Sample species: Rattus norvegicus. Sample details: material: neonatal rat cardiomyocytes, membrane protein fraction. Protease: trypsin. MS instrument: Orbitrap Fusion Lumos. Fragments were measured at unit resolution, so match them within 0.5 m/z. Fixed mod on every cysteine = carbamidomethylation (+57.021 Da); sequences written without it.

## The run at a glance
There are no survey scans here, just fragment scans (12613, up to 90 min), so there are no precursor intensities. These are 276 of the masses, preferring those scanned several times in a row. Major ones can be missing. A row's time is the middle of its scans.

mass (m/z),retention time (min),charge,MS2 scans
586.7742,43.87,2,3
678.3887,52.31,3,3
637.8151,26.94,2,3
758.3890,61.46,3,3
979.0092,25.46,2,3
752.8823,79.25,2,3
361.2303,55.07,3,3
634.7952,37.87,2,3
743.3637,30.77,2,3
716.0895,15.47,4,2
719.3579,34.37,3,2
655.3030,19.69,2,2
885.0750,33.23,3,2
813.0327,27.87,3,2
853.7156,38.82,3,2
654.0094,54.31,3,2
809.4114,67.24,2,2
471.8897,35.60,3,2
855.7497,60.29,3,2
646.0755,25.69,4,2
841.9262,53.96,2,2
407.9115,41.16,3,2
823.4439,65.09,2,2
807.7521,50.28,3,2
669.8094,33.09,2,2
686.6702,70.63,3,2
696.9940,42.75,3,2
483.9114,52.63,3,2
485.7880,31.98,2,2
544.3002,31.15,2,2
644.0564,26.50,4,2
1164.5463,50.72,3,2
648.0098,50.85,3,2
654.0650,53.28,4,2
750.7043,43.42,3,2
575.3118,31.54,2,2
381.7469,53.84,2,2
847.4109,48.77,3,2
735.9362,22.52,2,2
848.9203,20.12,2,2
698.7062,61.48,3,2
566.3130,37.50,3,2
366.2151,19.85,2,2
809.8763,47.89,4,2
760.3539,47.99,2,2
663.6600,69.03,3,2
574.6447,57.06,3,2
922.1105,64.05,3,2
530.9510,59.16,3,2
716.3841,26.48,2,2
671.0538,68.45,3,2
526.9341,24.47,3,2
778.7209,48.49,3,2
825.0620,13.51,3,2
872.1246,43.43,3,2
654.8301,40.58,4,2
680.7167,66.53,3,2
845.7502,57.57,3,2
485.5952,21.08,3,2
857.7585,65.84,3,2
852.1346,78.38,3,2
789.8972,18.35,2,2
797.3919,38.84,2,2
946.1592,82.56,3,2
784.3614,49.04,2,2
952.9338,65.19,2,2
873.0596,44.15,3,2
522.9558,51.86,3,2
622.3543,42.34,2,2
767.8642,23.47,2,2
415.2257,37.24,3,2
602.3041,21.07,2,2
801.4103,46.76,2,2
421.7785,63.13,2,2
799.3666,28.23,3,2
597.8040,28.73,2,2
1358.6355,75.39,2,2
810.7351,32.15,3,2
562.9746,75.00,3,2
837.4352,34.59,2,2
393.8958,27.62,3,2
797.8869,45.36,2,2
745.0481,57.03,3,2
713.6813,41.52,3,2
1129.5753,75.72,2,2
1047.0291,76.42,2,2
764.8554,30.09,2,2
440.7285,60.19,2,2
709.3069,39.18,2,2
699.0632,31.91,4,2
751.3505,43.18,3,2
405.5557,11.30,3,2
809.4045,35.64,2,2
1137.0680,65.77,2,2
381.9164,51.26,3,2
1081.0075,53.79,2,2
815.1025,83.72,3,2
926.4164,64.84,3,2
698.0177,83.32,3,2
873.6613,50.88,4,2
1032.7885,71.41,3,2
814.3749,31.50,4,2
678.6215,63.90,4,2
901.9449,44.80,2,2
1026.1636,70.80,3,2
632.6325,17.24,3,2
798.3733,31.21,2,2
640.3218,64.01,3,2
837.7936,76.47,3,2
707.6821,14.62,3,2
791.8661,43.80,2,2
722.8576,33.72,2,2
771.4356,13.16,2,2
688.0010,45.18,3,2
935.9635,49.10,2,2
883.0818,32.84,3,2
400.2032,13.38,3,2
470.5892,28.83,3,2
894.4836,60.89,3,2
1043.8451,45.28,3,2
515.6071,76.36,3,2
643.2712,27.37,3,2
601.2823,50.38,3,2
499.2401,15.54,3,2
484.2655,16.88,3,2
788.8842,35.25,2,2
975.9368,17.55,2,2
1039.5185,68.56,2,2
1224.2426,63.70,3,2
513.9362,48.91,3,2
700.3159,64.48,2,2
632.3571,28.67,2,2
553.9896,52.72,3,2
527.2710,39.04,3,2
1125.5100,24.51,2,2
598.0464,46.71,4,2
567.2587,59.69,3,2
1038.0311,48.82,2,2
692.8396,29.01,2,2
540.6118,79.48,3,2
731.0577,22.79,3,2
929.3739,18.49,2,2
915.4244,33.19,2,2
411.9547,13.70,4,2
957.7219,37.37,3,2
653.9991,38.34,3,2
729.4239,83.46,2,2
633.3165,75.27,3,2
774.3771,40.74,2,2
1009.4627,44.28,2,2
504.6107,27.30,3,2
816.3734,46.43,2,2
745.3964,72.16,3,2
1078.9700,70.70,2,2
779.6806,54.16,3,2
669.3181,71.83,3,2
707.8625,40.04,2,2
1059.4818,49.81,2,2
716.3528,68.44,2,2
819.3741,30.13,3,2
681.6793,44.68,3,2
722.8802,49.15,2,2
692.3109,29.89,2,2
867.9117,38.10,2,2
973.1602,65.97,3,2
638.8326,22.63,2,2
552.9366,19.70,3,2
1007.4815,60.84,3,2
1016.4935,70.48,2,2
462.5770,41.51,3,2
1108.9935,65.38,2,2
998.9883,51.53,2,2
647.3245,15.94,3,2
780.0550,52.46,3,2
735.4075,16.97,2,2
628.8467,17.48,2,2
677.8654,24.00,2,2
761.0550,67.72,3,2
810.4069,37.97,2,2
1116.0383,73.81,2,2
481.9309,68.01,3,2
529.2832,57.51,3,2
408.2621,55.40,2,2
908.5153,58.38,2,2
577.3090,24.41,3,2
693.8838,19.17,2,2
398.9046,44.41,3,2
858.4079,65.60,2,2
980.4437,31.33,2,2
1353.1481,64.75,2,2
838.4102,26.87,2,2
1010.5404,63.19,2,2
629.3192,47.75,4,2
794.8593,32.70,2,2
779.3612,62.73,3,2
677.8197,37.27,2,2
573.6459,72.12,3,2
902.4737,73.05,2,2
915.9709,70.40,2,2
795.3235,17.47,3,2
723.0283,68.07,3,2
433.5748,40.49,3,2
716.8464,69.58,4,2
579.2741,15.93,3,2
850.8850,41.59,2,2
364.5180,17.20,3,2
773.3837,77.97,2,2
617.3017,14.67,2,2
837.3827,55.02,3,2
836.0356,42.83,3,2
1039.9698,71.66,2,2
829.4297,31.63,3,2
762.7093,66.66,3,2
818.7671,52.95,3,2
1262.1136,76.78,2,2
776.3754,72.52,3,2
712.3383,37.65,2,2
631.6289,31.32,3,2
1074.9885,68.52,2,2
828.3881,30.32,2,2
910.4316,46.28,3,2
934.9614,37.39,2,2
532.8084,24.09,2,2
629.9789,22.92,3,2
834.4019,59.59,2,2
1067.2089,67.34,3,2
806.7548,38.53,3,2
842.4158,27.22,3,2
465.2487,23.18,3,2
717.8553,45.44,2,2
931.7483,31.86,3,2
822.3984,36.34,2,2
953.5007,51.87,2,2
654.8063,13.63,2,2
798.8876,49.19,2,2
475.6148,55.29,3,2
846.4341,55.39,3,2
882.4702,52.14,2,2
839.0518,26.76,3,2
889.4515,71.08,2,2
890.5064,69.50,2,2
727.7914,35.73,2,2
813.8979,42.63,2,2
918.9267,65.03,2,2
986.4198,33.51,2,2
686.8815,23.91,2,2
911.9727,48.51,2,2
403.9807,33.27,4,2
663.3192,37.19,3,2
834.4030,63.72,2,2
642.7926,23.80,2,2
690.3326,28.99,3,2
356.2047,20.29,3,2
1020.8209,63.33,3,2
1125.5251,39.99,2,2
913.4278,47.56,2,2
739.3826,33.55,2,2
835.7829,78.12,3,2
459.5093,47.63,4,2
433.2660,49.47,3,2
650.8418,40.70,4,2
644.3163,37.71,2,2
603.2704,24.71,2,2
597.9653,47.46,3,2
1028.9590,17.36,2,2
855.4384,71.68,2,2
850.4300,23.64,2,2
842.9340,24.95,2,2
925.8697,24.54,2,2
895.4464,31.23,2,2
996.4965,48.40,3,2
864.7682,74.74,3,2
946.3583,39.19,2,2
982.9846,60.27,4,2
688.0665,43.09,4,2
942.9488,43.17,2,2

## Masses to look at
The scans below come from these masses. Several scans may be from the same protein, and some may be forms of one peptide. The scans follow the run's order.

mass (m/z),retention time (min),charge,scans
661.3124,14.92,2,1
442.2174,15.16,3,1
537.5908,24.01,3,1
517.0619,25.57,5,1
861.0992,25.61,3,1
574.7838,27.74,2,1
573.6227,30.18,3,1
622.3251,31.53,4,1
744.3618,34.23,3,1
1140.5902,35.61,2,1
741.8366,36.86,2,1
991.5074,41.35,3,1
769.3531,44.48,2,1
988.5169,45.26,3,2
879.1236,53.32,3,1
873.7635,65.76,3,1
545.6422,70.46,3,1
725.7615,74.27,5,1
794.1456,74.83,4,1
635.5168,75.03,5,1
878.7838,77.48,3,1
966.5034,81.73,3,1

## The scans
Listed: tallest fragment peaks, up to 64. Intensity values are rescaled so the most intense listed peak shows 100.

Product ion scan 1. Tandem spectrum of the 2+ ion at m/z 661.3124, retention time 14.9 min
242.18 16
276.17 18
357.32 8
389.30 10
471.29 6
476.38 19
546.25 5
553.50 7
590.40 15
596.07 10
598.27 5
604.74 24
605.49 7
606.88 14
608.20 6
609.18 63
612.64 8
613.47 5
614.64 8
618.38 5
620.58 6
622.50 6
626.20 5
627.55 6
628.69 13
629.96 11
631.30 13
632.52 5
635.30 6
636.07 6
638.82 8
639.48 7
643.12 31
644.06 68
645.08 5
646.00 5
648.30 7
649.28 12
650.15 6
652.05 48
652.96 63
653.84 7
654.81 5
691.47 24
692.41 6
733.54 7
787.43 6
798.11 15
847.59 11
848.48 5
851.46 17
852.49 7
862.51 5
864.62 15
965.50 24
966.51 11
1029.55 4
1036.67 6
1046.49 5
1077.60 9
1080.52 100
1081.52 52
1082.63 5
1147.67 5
Top candidate: LQDNCTNSITR, 99%
Protein: Transmembrane protein 120A (Tmem120a, Q5HZE2)
Peak assignments: 276.17 is y2, 389.30 is y3, 476.38 is y4, 590.40 is y5, 691.47 is y6, 851.46 is y7, 965.50 is y8, 1080.52 is y9, 604.74 is y10^2+, 242.18 is b2, 357.32 is b3, 471.29 is b4, 631.30 is b5, 1046.49 is b9, 1147.67 is b10, 1029.55 is b9-17, 652.05 is p-18^2+, 692.41 is y6 iso1, 852.49 is y7 iso1, 966.51 is y8 iso1, 1081.52 is y9 iso1

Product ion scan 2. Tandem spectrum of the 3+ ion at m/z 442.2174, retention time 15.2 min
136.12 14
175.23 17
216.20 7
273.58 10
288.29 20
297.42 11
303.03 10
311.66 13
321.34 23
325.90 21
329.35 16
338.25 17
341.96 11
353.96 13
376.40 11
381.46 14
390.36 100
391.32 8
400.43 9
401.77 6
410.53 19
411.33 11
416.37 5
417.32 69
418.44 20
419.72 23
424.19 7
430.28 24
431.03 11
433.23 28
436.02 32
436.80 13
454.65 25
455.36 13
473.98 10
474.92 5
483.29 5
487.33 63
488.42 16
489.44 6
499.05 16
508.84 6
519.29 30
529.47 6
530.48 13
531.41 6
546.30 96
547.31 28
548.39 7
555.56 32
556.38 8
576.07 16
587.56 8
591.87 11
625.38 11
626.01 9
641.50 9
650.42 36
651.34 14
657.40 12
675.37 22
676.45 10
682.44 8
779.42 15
Top candidate: KAASEYEEEIR, 99%
Protein: Sarcolemmal membrane-associated protein (Slmap, P0C219)
Peak assignments: 175.23 is y1, 288.29 is y2, 417.32 is y3, 546.30 is y4, 675.37 is y5, 338.25 is y5^2+, 419.72 is y6^2+, 487.33 is b5, 650.42 is b6, 325.90 is b6^2+, 779.42 is b7, 390.36 is b7^2+, 576.07 is b10^2+, 136.12 is Y immonium, 418.44 is y3 iso1, 488.42 is b5 iso1, 547.31 is y4 iso1, 651.34 is b6 iso1, 676.45 is y5 iso1

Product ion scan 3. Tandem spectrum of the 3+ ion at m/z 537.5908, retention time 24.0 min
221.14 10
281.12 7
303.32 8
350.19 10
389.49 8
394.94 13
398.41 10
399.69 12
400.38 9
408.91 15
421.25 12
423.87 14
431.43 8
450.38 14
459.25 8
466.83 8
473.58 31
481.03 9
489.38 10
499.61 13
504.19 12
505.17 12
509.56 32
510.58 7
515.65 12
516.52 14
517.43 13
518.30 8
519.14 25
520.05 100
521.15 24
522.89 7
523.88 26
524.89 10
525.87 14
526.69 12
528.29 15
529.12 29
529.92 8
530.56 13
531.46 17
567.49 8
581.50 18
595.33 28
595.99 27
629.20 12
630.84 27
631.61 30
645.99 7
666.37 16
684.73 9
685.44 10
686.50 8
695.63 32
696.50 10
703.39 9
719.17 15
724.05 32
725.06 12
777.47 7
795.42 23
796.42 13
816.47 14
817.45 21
Top candidate: KNVNCSIEESFQR, 99%
Protein: Hydroxymethylglutaryl-CoA lyase, mitochondrial (Hmgcl, P97519)
Peak assignments: 303.32 is y2, 450.38 is y3, 666.37 is y5, 795.42 is y6, 398.41 is y6^2+, 703.39 is b6, 816.47 is b7, 408.91 is b7^2+, 473.58 is b8^2+, 581.50 is b10^2+, 719.17 is b12^2+, 777.47 is y6-18, 645.99 is b11-18^2+, 796.42 is y6 iso1

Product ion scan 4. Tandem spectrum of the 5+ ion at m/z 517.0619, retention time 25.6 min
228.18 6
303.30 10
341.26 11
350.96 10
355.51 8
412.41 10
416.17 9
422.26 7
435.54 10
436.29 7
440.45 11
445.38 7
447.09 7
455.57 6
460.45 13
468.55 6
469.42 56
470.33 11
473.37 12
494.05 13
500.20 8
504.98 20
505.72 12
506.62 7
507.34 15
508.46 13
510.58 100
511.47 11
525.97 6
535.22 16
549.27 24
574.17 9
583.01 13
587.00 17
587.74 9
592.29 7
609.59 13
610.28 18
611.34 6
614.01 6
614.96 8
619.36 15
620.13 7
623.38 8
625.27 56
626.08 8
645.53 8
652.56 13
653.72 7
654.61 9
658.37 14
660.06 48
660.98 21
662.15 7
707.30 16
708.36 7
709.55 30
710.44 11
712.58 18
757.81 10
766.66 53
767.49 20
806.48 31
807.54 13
Top candidate: HHATYVNNLNVTEEKYHEALAK, 90%
Protein: Superoxide dismutase [Mn], mitochondrial (Sod2, P07895)
Peak assignments: 660.06 is y11^2+, 709.55 is y12^2+, 766.66 is y13^2+, 625.27 is y16^3+, 447.09 is b4, 610.28 is b5, 412.41 is b7^2+, 469.42 is b8^2+, 525.97 is b9^2+, 583.01 is b10^2+, 592.29 is b5-18, 611.34 is b5 iso1

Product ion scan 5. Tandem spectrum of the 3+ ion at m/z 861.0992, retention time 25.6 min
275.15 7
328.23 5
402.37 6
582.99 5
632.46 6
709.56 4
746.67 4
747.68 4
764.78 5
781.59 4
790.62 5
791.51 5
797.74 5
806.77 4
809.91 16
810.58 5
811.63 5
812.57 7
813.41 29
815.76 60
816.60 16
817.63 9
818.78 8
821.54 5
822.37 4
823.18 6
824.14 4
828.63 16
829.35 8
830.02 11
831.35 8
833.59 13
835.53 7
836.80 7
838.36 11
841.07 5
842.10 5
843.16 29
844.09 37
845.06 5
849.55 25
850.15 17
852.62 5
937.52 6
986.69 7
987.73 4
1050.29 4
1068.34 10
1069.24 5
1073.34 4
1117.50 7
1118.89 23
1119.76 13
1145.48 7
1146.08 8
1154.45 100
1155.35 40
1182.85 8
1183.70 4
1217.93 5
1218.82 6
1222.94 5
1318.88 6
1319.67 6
Top candidate: HHATYVNNLNVTEEKYHEALAK, 99%
Protein: Superoxide dismutase [Mn], mitochondrial (Sod2, P07895)
Peak assignments: 402.37 is y4, 831.35 is y7, 986.69 is y17^2+, 1068.34 is y18^2+, 1118.89 is y19^2+, 1154.45 is y20^2+, 815.76 is y21^3+, 275.15 is b2, 937.52 is b8, 632.46 is b11^2+, 1182.85 is b20^2+, 813.41 is y7-18, 328.23 is b3-18

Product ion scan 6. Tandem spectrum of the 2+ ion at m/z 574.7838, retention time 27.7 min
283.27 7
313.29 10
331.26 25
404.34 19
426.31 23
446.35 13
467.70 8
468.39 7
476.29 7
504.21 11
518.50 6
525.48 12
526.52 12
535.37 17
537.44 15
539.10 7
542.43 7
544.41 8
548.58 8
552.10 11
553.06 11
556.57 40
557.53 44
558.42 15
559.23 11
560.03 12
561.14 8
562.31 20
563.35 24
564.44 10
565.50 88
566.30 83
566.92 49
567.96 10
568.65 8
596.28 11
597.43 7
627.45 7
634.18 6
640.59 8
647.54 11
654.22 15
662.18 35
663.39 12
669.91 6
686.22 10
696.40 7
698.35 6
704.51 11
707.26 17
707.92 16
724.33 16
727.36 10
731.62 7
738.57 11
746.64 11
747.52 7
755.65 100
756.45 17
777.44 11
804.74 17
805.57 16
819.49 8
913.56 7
Top candidate: ELENQMGSLK, 90%
Protein: Sarcolemmal membrane-associated protein (Slmap, P0C219)
Peak assignments: 404.34 is y4, 535.37 is y5, 777.44 is y7, 468.39 is b4-18, 596.28 is b5-18, 727.36 is b6-18, 565.50 is p-18^2+

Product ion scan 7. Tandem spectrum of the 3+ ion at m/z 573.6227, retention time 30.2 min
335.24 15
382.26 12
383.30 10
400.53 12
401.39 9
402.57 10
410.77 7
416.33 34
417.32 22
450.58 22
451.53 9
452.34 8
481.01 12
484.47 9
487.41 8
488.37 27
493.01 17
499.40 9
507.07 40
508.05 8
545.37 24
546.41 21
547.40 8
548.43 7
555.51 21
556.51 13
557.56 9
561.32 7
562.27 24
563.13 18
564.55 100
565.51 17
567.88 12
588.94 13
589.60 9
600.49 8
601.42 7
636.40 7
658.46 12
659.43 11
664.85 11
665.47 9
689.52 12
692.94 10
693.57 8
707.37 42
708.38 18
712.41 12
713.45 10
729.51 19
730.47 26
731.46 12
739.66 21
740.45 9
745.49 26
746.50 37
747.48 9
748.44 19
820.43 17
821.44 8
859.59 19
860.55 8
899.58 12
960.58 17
Top candidate: LKKEWDVLENECR, 99%
Protein: Sarcolemmal membrane-associated protein (Slmap, P0C219)
Peak assignments: 335.24 is y2, 707.37 is y5, 820.43 is y6, 410.77 is y6^2+, 739.66 is y11^2+, 499.40 is b4, 899.58 is b7, 450.58 is b7^2+, 507.07 is b8^2+, 692.94 is b11^2+, 561.32 is y4-17, 567.88 is p-18^3+, 708.38 is y5 iso1, 821.44 is y6 iso1

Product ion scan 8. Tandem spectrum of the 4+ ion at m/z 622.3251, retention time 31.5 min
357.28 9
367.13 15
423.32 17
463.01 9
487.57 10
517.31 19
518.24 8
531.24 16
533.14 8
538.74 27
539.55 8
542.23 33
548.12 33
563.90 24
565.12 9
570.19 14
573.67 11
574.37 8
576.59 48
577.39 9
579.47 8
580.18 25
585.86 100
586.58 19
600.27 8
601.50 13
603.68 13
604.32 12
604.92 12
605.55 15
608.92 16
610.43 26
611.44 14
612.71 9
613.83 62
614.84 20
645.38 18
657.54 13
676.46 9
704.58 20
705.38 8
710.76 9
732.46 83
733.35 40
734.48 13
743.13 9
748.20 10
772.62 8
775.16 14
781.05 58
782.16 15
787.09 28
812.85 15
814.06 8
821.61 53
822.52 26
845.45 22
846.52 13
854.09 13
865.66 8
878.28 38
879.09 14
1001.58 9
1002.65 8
Top candidate: KPIYTPSHPKEESFLSQCPIK, 99%
Protein: Ectonucleotide pyrophosphatase/phosphodiesterase family member 1 (Enpp1, Q924C3)
Peak assignments: 357.28 is y3, 517.31 is y4, 645.38 is y5, 732.46 is y6, 845.45 is y7, 463.01 is b8^2+, 704.58 is b12^2+, 748.20 is b13^2+, 821.61 is b14^2+, 548.12 is b14^3+, 878.28 is b15^2+, 585.86 is b15^3+, 518.24 is y4 iso1, 846.52 is y7 iso1

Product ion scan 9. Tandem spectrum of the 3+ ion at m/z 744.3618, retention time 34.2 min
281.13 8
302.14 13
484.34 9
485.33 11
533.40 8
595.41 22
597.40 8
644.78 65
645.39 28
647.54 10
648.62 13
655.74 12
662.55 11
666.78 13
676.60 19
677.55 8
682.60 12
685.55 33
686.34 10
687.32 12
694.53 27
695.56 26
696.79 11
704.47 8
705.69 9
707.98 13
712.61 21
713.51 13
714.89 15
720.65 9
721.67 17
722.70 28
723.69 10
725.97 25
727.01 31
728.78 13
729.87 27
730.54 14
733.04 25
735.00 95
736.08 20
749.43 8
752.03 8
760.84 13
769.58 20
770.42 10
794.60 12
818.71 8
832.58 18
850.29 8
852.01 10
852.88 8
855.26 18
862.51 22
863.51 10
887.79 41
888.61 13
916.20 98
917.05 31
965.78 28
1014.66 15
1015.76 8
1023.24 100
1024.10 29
Top candidate: SVDVGGEEPKDQGAISESELGK, 99%
Protein: Nuclear autoantigenic sperm protein (Nasp, Q66HD3)
Peak assignments: 533.40 is y5, 749.43 is y7, 862.51 is y8, 729.87 is y14^2+, 794.60 is y15^2+, 887.79 is y17^2+, 916.20 is y18^2+, 965.78 is y19^2+, 1023.24 is y20^2+, 302.14 is b3, 685.55 is b14^2+, 863.51 is y8 iso1

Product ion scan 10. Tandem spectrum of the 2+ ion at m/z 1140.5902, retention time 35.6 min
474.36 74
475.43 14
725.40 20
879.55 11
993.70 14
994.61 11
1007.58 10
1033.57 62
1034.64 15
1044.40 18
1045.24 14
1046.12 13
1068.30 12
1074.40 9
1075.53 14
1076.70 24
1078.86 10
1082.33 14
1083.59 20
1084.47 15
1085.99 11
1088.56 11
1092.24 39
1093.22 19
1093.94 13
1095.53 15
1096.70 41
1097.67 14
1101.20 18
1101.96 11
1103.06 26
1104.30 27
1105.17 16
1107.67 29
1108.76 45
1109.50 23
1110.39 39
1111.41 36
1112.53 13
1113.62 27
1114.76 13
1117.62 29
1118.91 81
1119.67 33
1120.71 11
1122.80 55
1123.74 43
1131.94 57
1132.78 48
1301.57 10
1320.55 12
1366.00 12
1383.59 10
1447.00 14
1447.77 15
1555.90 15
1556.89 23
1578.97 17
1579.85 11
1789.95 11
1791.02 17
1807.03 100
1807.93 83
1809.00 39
Top candidate: RGAGTPGQPGQVSQQELDTVVR, 90%
Protein: Protein ERGIC-53 (Lman1, Q62902)
Peak assignments: 474.36 is y4, 1555.90 is y14, 725.40 is b8, 879.55 is b10, 1007.58 is b11, 1578.97 is b16, 1807.03 is b18, 1088.56 is b12-18, 1789.95 is b18-17, 1131.94 is p-18^2+, 475.43 is y4 iso1, 1579.85 is b16 iso1, 1807.93 is b18 iso1

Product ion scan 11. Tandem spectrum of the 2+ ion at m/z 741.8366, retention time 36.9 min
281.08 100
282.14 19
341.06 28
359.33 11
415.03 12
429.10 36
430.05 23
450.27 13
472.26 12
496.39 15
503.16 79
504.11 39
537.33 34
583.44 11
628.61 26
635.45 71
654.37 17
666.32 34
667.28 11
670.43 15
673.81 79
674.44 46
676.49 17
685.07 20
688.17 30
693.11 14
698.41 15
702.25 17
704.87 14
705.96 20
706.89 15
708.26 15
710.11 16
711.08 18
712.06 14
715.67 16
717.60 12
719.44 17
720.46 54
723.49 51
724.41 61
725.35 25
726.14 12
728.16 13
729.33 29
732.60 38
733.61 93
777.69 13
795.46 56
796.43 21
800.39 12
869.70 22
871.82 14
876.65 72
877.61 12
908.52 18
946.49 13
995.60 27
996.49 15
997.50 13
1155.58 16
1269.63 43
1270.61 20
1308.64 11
Against scan 3, this peptide measures about 128.09 Da lighter. Recurring here: scan 3's y3, y5 and y6.
Top candidate: NVNCSIEESFQR, 99%
Protein: Hydroxymethylglutaryl-CoA lyase, mitochondrial (Hmgcl, P97519)
Peak assignments: 450.27 is y3, 537.33 is y4, 666.32 is y5, 795.46 is y6, 908.52 is y7, 995.60 is y8, 1155.58 is y9, 1269.63 is y10, 635.45 is y10^2+, 685.07 is y11^2+, 946.49 is b8, 1308.64 is b11, 670.43 is b6-18, 800.39 is b7-17, 732.60 is p-18^2+, 667.28 is y5 iso1, 796.43 is y6 iso1, 996.49 is y8 iso1, 1270.61 is y10 iso1

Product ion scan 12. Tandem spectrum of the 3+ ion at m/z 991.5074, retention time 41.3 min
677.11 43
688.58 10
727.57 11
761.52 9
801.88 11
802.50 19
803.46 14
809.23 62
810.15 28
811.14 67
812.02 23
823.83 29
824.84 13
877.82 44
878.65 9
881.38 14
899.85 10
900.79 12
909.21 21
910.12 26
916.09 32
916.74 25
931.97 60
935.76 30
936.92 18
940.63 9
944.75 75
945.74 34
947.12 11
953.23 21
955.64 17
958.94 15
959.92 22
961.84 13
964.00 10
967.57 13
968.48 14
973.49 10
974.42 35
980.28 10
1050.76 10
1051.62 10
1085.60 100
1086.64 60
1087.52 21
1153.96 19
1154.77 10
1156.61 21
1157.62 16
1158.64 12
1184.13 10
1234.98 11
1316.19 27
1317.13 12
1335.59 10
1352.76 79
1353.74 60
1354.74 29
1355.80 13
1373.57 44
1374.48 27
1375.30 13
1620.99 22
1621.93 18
Top candidate: VQPVEKPEGSPATQATPVAPDAPSITCPK, 90%
Protein: Procollagen C-endopeptidase enhancer 1 (Pcolce, O08628)
Peak assignments: 802.50 is y7, 1085.60 is y10, 1156.61 is y11, 1352.76 is y13, 677.11 is y13^2+, 727.57 is y14^2+, 877.82 is y17^2+, 961.84 is y19^2+, 1373.57 is y27^2+, 916.09 is y27^3+, 1620.99 is b16, 811.14 is b16^2+, 909.21 is b18^2+, 944.75 is b19^2+, 1050.76 is b21^2+, 1234.98 is b25^2+, 761.52 is b7-17, 935.76 is b19-18^2+, 1086.64 is y10 iso1, 1157.62 is y11 iso1, 1353.74 is y13 iso1, 1621.93 is b16 iso1

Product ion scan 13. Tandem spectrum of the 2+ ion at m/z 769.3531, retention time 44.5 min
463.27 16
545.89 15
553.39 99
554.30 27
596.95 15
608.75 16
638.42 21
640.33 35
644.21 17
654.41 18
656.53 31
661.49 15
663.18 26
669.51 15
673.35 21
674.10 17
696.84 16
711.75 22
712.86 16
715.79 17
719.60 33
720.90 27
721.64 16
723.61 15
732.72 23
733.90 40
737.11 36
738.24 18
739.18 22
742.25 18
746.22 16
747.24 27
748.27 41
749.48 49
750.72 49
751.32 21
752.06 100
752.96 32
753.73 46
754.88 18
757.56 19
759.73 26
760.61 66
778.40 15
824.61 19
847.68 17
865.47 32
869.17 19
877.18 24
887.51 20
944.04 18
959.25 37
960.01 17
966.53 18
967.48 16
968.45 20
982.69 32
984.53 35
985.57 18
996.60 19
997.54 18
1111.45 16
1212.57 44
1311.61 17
Top candidate: LLVTDMSDAEQCR, 99%
Protein: Histone acetyltransferase type B catalytic subunit (Hat1, Q5M939)
Peak assignments: 463.27 is y3, 663.18 is y5, 778.40 is y6, 865.47 is y7, 996.60 is y8, 1111.45 is y9, 1212.57 is y10, 1311.61 is y11, 656.53 is y11^2+, 673.35 is b6, 760.61 is p-18^2+

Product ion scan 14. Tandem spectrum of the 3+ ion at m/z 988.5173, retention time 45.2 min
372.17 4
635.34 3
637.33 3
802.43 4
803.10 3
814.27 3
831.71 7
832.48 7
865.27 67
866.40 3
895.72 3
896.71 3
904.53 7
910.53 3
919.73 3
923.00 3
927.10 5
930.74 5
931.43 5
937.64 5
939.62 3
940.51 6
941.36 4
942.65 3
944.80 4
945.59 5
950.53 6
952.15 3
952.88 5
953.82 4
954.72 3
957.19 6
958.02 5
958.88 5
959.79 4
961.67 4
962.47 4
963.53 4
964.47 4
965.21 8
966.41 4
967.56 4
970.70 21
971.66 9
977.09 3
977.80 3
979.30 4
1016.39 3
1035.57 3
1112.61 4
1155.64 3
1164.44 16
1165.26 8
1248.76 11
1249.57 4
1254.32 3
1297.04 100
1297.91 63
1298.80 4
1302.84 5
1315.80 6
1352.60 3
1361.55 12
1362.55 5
Top candidate: NQEPPAPAQQLQPQPAAVQGLEPARAEK, 90%
Protein: Putative divalent cation/proton antiporter TMEM165 (Tmem165, Q4V899)
Peak assignments: 970.70 is y9, 952.15 is y18^2+, 1164.44 is y22^2+, 1297.04 is y25^2+, 865.27 is y25^3+, 1361.55 is y26^2+, 372.17 is b3, 637.33 is b6, 1302.84 is b12, 971.66 is y9 iso1

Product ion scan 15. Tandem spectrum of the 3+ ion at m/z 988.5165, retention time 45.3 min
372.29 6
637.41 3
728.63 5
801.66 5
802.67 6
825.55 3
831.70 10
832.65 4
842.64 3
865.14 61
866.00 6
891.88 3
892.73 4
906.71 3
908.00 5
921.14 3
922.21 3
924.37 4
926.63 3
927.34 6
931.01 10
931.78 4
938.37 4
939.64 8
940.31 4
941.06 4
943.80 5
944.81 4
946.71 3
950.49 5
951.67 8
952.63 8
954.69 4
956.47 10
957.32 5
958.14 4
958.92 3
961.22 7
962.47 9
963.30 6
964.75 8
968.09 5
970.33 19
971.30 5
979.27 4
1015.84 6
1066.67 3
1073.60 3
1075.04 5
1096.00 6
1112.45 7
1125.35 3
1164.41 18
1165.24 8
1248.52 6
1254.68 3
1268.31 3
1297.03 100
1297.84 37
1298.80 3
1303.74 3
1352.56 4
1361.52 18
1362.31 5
The same precursor as scan 14 and at about the same time. The peaks in common include that scan's b3, b6, y9, y22^2+, y25^2+, y25^3+ and y26^2+.
Top candidate: NQEPPAPAQQLQPQPAAVQGLEPARAEK, 90%
Protein: Putative divalent cation/proton antiporter TMEM165 (Tmem165, Q4V899)
Peak assignments: 970.33 is y9, 831.70 is y16^2+, 1164.41 is y22^2+, 1297.03 is y25^2+, 865.14 is y25^3+, 1361.52 is y26^2+, 372.29 is b3, 637.41 is b6, 971.30 is y9 iso1

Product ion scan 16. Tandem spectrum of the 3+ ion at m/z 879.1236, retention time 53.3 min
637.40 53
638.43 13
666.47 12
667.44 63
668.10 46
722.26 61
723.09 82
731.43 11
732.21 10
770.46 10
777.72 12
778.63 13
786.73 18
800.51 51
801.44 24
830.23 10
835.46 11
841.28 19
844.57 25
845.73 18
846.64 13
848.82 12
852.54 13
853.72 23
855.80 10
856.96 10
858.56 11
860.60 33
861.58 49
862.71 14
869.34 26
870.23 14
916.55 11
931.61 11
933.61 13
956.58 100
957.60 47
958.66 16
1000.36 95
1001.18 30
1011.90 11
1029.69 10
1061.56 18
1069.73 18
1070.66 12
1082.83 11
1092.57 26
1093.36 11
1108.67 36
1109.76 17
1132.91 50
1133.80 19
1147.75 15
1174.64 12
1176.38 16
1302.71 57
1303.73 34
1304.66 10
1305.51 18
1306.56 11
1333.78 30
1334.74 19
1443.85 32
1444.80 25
Against scan 15, this peptide measures about 328.18 Da lighter. Shared peaks include scan 15's b6. Shifted by that mass, divided by the ion's charge: that scan's y16^2+ to 667.44 (y13^2+ here), y22^2+ to 1000.36 (y19^2+ here), y25^2+ to 1132.91 (y22^2+ here).
Top candidate: NQEPPAPAQQLQPQPAAVQGLEPAR, 90%
Protein: Putative divalent cation/proton antiporter TMEM165 (Tmem165, Q4V899)
Peak assignments: 770.46 is y7, 1108.67 is y11, 1333.78 is y13, 667.44 is y13^2+, 731.43 is y14^2+, 1000.36 is y19^2+, 1132.91 is y22^2+, 637.40 is b6, 1061.56 is b10, 1174.64 is b11, 1302.71 is b12, 1082.83 is b21^2+, 933.61 is b18^2+ or b9, 638.43 is b6 iso1, 1109.76 is y11 iso1, 1303.73 is b12 iso1, 1334.74 is y13 iso1

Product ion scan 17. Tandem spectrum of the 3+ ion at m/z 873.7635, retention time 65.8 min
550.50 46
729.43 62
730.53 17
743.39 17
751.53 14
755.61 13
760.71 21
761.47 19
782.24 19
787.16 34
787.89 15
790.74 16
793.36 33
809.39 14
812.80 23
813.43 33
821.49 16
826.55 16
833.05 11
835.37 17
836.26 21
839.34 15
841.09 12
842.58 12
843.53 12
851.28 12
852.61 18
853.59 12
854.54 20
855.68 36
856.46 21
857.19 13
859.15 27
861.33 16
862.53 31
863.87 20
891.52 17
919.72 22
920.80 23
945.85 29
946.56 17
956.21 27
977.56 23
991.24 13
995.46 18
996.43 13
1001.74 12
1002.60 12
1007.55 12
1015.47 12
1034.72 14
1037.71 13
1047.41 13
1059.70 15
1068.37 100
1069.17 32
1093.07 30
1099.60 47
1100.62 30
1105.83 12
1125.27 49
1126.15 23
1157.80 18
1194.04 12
Top candidate: EIQNPQERPGLGSNPCIPFFYR, 90%
Protein: Golgin subfamily A member 2 (Golga2, Q62839)
Peak assignments: 729.43 is y5, 842.58 is y6, 1002.60 is y7, 1099.60 is y8, 550.50 is y8^2+, 812.80 is y14^2+, 1125.27 is y19^2+, 793.36 is y20^3+, 839.34 is b7, 995.46 is b8, 809.39 is b15^2+, 1068.37 is y18^2+ or b19^2+, 730.53 is y5 iso1, 996.43 is b8 iso1, 1100.62 is y8 iso1

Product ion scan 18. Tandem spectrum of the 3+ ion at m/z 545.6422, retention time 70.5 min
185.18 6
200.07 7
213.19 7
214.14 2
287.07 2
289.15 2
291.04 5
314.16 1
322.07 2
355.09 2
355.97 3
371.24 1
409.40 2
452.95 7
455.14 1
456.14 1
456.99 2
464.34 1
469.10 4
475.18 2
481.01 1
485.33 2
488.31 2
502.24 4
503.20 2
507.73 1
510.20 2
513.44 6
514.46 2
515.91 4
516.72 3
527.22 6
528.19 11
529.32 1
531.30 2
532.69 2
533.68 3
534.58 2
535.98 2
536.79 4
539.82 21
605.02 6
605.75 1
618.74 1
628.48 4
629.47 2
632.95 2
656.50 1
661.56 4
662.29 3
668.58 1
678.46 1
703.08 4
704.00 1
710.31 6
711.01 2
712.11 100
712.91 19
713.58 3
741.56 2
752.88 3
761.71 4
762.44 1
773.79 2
Top candidate: YGKTMPLIFVGGVPR, 90%
Protein: Protein-tyrosine sulfotransferase 2 (Tpst2, Q5RJS8)
Peak assignments: 528.19 is y10^2+, 452.95 is b8^2+, 632.95 is b12^2+, 539.82 is p-18^3+

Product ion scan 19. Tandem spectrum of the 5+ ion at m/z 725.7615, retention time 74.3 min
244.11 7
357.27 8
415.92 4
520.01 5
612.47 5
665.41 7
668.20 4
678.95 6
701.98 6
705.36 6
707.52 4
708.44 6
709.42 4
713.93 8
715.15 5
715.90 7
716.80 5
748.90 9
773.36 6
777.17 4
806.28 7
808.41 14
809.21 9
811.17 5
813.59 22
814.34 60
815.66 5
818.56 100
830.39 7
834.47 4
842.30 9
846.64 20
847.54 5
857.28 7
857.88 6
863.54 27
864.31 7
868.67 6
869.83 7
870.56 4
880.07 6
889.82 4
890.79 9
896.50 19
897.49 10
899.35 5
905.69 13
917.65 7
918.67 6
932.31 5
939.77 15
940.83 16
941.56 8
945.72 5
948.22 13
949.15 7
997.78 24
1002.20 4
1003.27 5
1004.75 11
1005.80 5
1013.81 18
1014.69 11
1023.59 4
Top candidate: DQIPSPGLMVFPKPPTALDYTYSMSDPHTYKK, 90%
Protein: Sodium/potassium-transporting ATPase subunit beta-3 (Atp1b3, Q63377)
Peak assignments: 773.36 is y6, 814.34 is y21^3+, 863.54 is y22^3+, 896.50 is y23^3+, 244.11 is b2, 357.27 is b3, 808.41 is b8, 945.72 is b18^2+, 870.56 is y7-18, 939.77 is b9 or y24^3+

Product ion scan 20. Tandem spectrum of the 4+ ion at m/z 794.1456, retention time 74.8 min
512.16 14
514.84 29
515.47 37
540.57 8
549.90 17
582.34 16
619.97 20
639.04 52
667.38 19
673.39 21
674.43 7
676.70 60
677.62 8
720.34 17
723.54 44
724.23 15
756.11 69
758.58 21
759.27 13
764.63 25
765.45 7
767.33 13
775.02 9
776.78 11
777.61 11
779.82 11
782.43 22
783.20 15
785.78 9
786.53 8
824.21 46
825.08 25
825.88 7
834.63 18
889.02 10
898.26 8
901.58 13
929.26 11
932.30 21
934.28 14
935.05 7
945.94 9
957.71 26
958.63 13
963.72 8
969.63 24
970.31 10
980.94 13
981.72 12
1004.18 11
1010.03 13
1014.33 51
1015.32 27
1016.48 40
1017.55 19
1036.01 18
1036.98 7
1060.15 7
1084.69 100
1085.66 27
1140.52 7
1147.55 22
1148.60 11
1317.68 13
Top candidate: MHAAYIRPGGVHQDLPLGLMDDIYEFSK, 99%
Protein: NADH dehydrogenase [ubiquinone] iron-sulfur protein 2, mitochondrial (Ndufs2, Q641Y2)
Peak assignments: 673.39 is y5, 786.53 is y6, 901.58 is y7, 1016.48 is y8, 1147.55 is y9, 1317.68 is y11, 764.63 is y13^2+, 767.33 is b14^2+, 824.21 is b15^2+, 549.90 is b15^3+, 929.26 is b17^2+, 619.97 is b17^3+, 957.71 is b18^2+, 639.04 is b18^3+, 1014.33 is b19^2+, 676.70 is b19^3+, 758.58 is b14-18^2+ or b21^3+, 674.43 is y5 iso1, 1017.55 is y8 iso1, 1148.60 is y9 iso1

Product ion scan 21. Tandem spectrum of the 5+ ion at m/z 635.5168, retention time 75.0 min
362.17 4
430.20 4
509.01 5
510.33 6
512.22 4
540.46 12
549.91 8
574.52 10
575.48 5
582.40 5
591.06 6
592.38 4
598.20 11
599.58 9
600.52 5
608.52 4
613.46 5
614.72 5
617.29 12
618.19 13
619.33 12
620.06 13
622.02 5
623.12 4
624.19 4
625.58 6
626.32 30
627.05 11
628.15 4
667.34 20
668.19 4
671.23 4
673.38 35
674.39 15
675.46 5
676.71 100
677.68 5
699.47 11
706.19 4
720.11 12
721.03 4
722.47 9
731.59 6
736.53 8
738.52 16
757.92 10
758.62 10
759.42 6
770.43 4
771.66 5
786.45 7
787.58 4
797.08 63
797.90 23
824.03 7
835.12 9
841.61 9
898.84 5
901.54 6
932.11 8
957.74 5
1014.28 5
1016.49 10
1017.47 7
Same neutral mass as scan 20, in a different charge state and at about the same time. Shared peaks include scan 20's b17^3+, b18^2+, b19^2+, b19^3+, y5, y6, y7 and y8.
Top candidate: MHAAYIRPGGVHQDLPLGLMDDIYEFSK, 99%
Protein: NADH dehydrogenase [ubiquinone] iron-sulfur protein 2, mitochondrial (Ndufs2, Q641Y2)
Peak assignments: 510.33 is y4, 673.38 is y5, 786.45 is y6, 901.54 is y7, 1016.49 is y8, 549.91 is b15^3+, 620.06 is b17^3+, 957.74 is b18^2+, 1014.28 is b19^2+, 676.71 is b19^3+, 797.08 is b22^3+, 932.11 is b25^3+, 574.52 is y9^2+ or b5, 758.62 is b14-18^2+ or b21^3+, 674.39 is y5 iso1, 787.58 is y6 iso1, 1017.47 is y8 iso1

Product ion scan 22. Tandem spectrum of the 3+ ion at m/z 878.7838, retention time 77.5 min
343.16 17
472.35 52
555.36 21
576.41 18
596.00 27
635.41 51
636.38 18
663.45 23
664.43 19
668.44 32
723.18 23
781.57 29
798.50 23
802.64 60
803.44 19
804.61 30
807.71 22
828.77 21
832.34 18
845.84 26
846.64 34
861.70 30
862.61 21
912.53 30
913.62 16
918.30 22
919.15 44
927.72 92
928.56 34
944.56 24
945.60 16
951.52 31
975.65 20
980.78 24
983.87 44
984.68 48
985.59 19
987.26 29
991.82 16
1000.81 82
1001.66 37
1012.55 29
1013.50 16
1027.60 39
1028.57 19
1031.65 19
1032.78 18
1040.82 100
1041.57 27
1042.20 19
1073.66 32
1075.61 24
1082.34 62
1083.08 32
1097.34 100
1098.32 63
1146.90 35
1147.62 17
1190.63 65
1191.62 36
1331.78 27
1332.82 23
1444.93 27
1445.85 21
Top candidate: VDQVIILYSGDKIYDNYYPDLK, 99%
Protein: Coxsackievirus and adenovirus receptor homolog (Cxadr, Q9R066)
Peak assignments: 472.35 is y4, 635.41 is y5, 798.50 is y6, 912.53 is y7, 1027.60 is y8, 1190.63 is y9, 596.00 is y9^2+, 802.64 is y13^2+, 927.72 is y15^2+, 983.87 is y16^2+, 1040.82 is y17^2+, 1097.34 is y18^2+, 1146.90 is y19^2+, 807.71 is y20^3+, 343.16 is b3, 555.36 is b5, 668.44 is b6, 781.57 is b7, 944.56 is b8, 1031.65 is b9, 1331.78 is b12, 1444.93 is b13, 723.18 is b13^2+, 804.61 is b14^2+, 919.15 is b16^2+, 1000.81 is b17^2+, 1082.34 is b18^2+, 845.84 is y14^2+ or y21^3+, 636.38 is y5 iso1, 913.62 is y7 iso1, 945.60 is b8 iso1, 1028.57 is y8 iso1, 1191.62 is y9 iso1, 1332.82 is b12 iso1, 1445.85 is b13 iso1

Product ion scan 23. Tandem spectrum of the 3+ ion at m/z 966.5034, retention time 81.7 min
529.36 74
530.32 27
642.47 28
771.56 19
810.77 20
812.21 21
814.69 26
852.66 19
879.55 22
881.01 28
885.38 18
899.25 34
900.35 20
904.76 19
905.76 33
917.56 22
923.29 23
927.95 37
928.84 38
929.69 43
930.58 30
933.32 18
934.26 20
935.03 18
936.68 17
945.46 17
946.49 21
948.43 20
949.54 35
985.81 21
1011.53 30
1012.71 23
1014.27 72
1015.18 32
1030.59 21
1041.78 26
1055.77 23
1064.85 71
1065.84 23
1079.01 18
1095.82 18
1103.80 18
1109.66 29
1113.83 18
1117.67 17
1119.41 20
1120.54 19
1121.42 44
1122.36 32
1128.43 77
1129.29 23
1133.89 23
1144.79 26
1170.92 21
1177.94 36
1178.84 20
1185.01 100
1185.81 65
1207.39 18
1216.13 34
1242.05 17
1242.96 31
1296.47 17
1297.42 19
Top candidate: VTDVELITGLSFYQDRQESVSELLR, 90%
Protein: Ectonucleotide pyrophosphatase/phosphodiesterase family member 1 (Enpp1, Q924C3)
Peak assignments: 812.21 is y13^2+, 885.38 is y14^2+, 985.81 is y16^2+, 1014.27 is y17^2+, 1064.85 is y18^2+, 1121.42 is y19^2+, 1177.94 is y20^2+, 1041.78 is b10, 1185.01 is b21^2+

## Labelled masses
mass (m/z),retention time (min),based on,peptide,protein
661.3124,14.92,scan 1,LQDNCTNSITR,Tmem120a
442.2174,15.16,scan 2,KAASEYEEEIR,Slmap
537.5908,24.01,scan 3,KNVNCSIEESFQR,Hmgcl
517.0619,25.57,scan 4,HHATYVNNLNVTEEKYHEALAK,Sod2
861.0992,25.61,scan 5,HHATYVNNLNVTEEKYHEALAK,Sod2
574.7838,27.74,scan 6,ELENQMGSLK,Slmap
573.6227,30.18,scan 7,LKKEWDVLENECR,Slmap
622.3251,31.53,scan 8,KPIYTPSHPKEESFLSQCPIK,Enpp1
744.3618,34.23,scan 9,SVDVGGEEPKDQGAISESELGK,Nasp
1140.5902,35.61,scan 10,RGAGTPGQPGQVSQQELDTVVR,Lman1
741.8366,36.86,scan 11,NVNCSIEESFQR,Hmgcl
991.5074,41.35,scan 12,VQPVEKPEGSPATQATPVAPDAPSITCPK,Pcolce
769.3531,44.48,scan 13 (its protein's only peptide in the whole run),LLVTDMSDAEQCR,Hat1 (rests on one peptide)
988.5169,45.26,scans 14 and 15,NQEPPAPAQQLQPQPAAVQGLEPARAEK,Tmem165
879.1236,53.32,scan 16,NQEPPAPAQQLQPQPAAVQGLEPAR,Tmem165
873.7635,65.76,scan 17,EIQNPQERPGLGSNPCIPFFYR,Golga2
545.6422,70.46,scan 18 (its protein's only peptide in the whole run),YGKTMPLIFVGGVPR,Tpst2 (rests on one peptide)
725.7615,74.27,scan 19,DQIPSPGLMVFPKPPTALDYTYSMSDPHTYKK,Atp1b3
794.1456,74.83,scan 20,MHAAYIRPGGVHQDLPLGLMDDIYEFSK,Ndufs2
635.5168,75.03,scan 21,MHAAYIRPGGVHQDLPLGLMDDIYEFSK,Ndufs2
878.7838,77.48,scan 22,VDQVIILYSGDKIYDNYYPDLK,Cxadr
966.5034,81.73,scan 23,VTDVELITGLSFYQDRQESVSELLR,Enpp1

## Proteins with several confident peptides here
- Scans 2, 6 and 7: 3 peptides of Sarcolemmal membrane-associated protein (Slmap, P0C219). These scans cover residues 649-659, 691-703 and 747-756 of its 858 residues.
- Scans 3 and 11: 2 peptides of Hydroxymethylglutaryl-CoA lyase, mitochondrial (Hmgcl, P97519). These scans cover residues 137-149 of its 325 residues.
- Scans 8 and 23: 2 peptides of Ectonucleotide pyrophosphatase/phosphodiesterase family member 1 (Enpp1, Q924C3). These scans cover residues 579-599 and 870-894 of its 906 residues.
- Scans 14, 15 and 16: 2 peptides of Putative divalent cation/proton antiporter TMEM165 (Tmem165, Q4V899). These scans cover residues 43-70 of its 323 residues.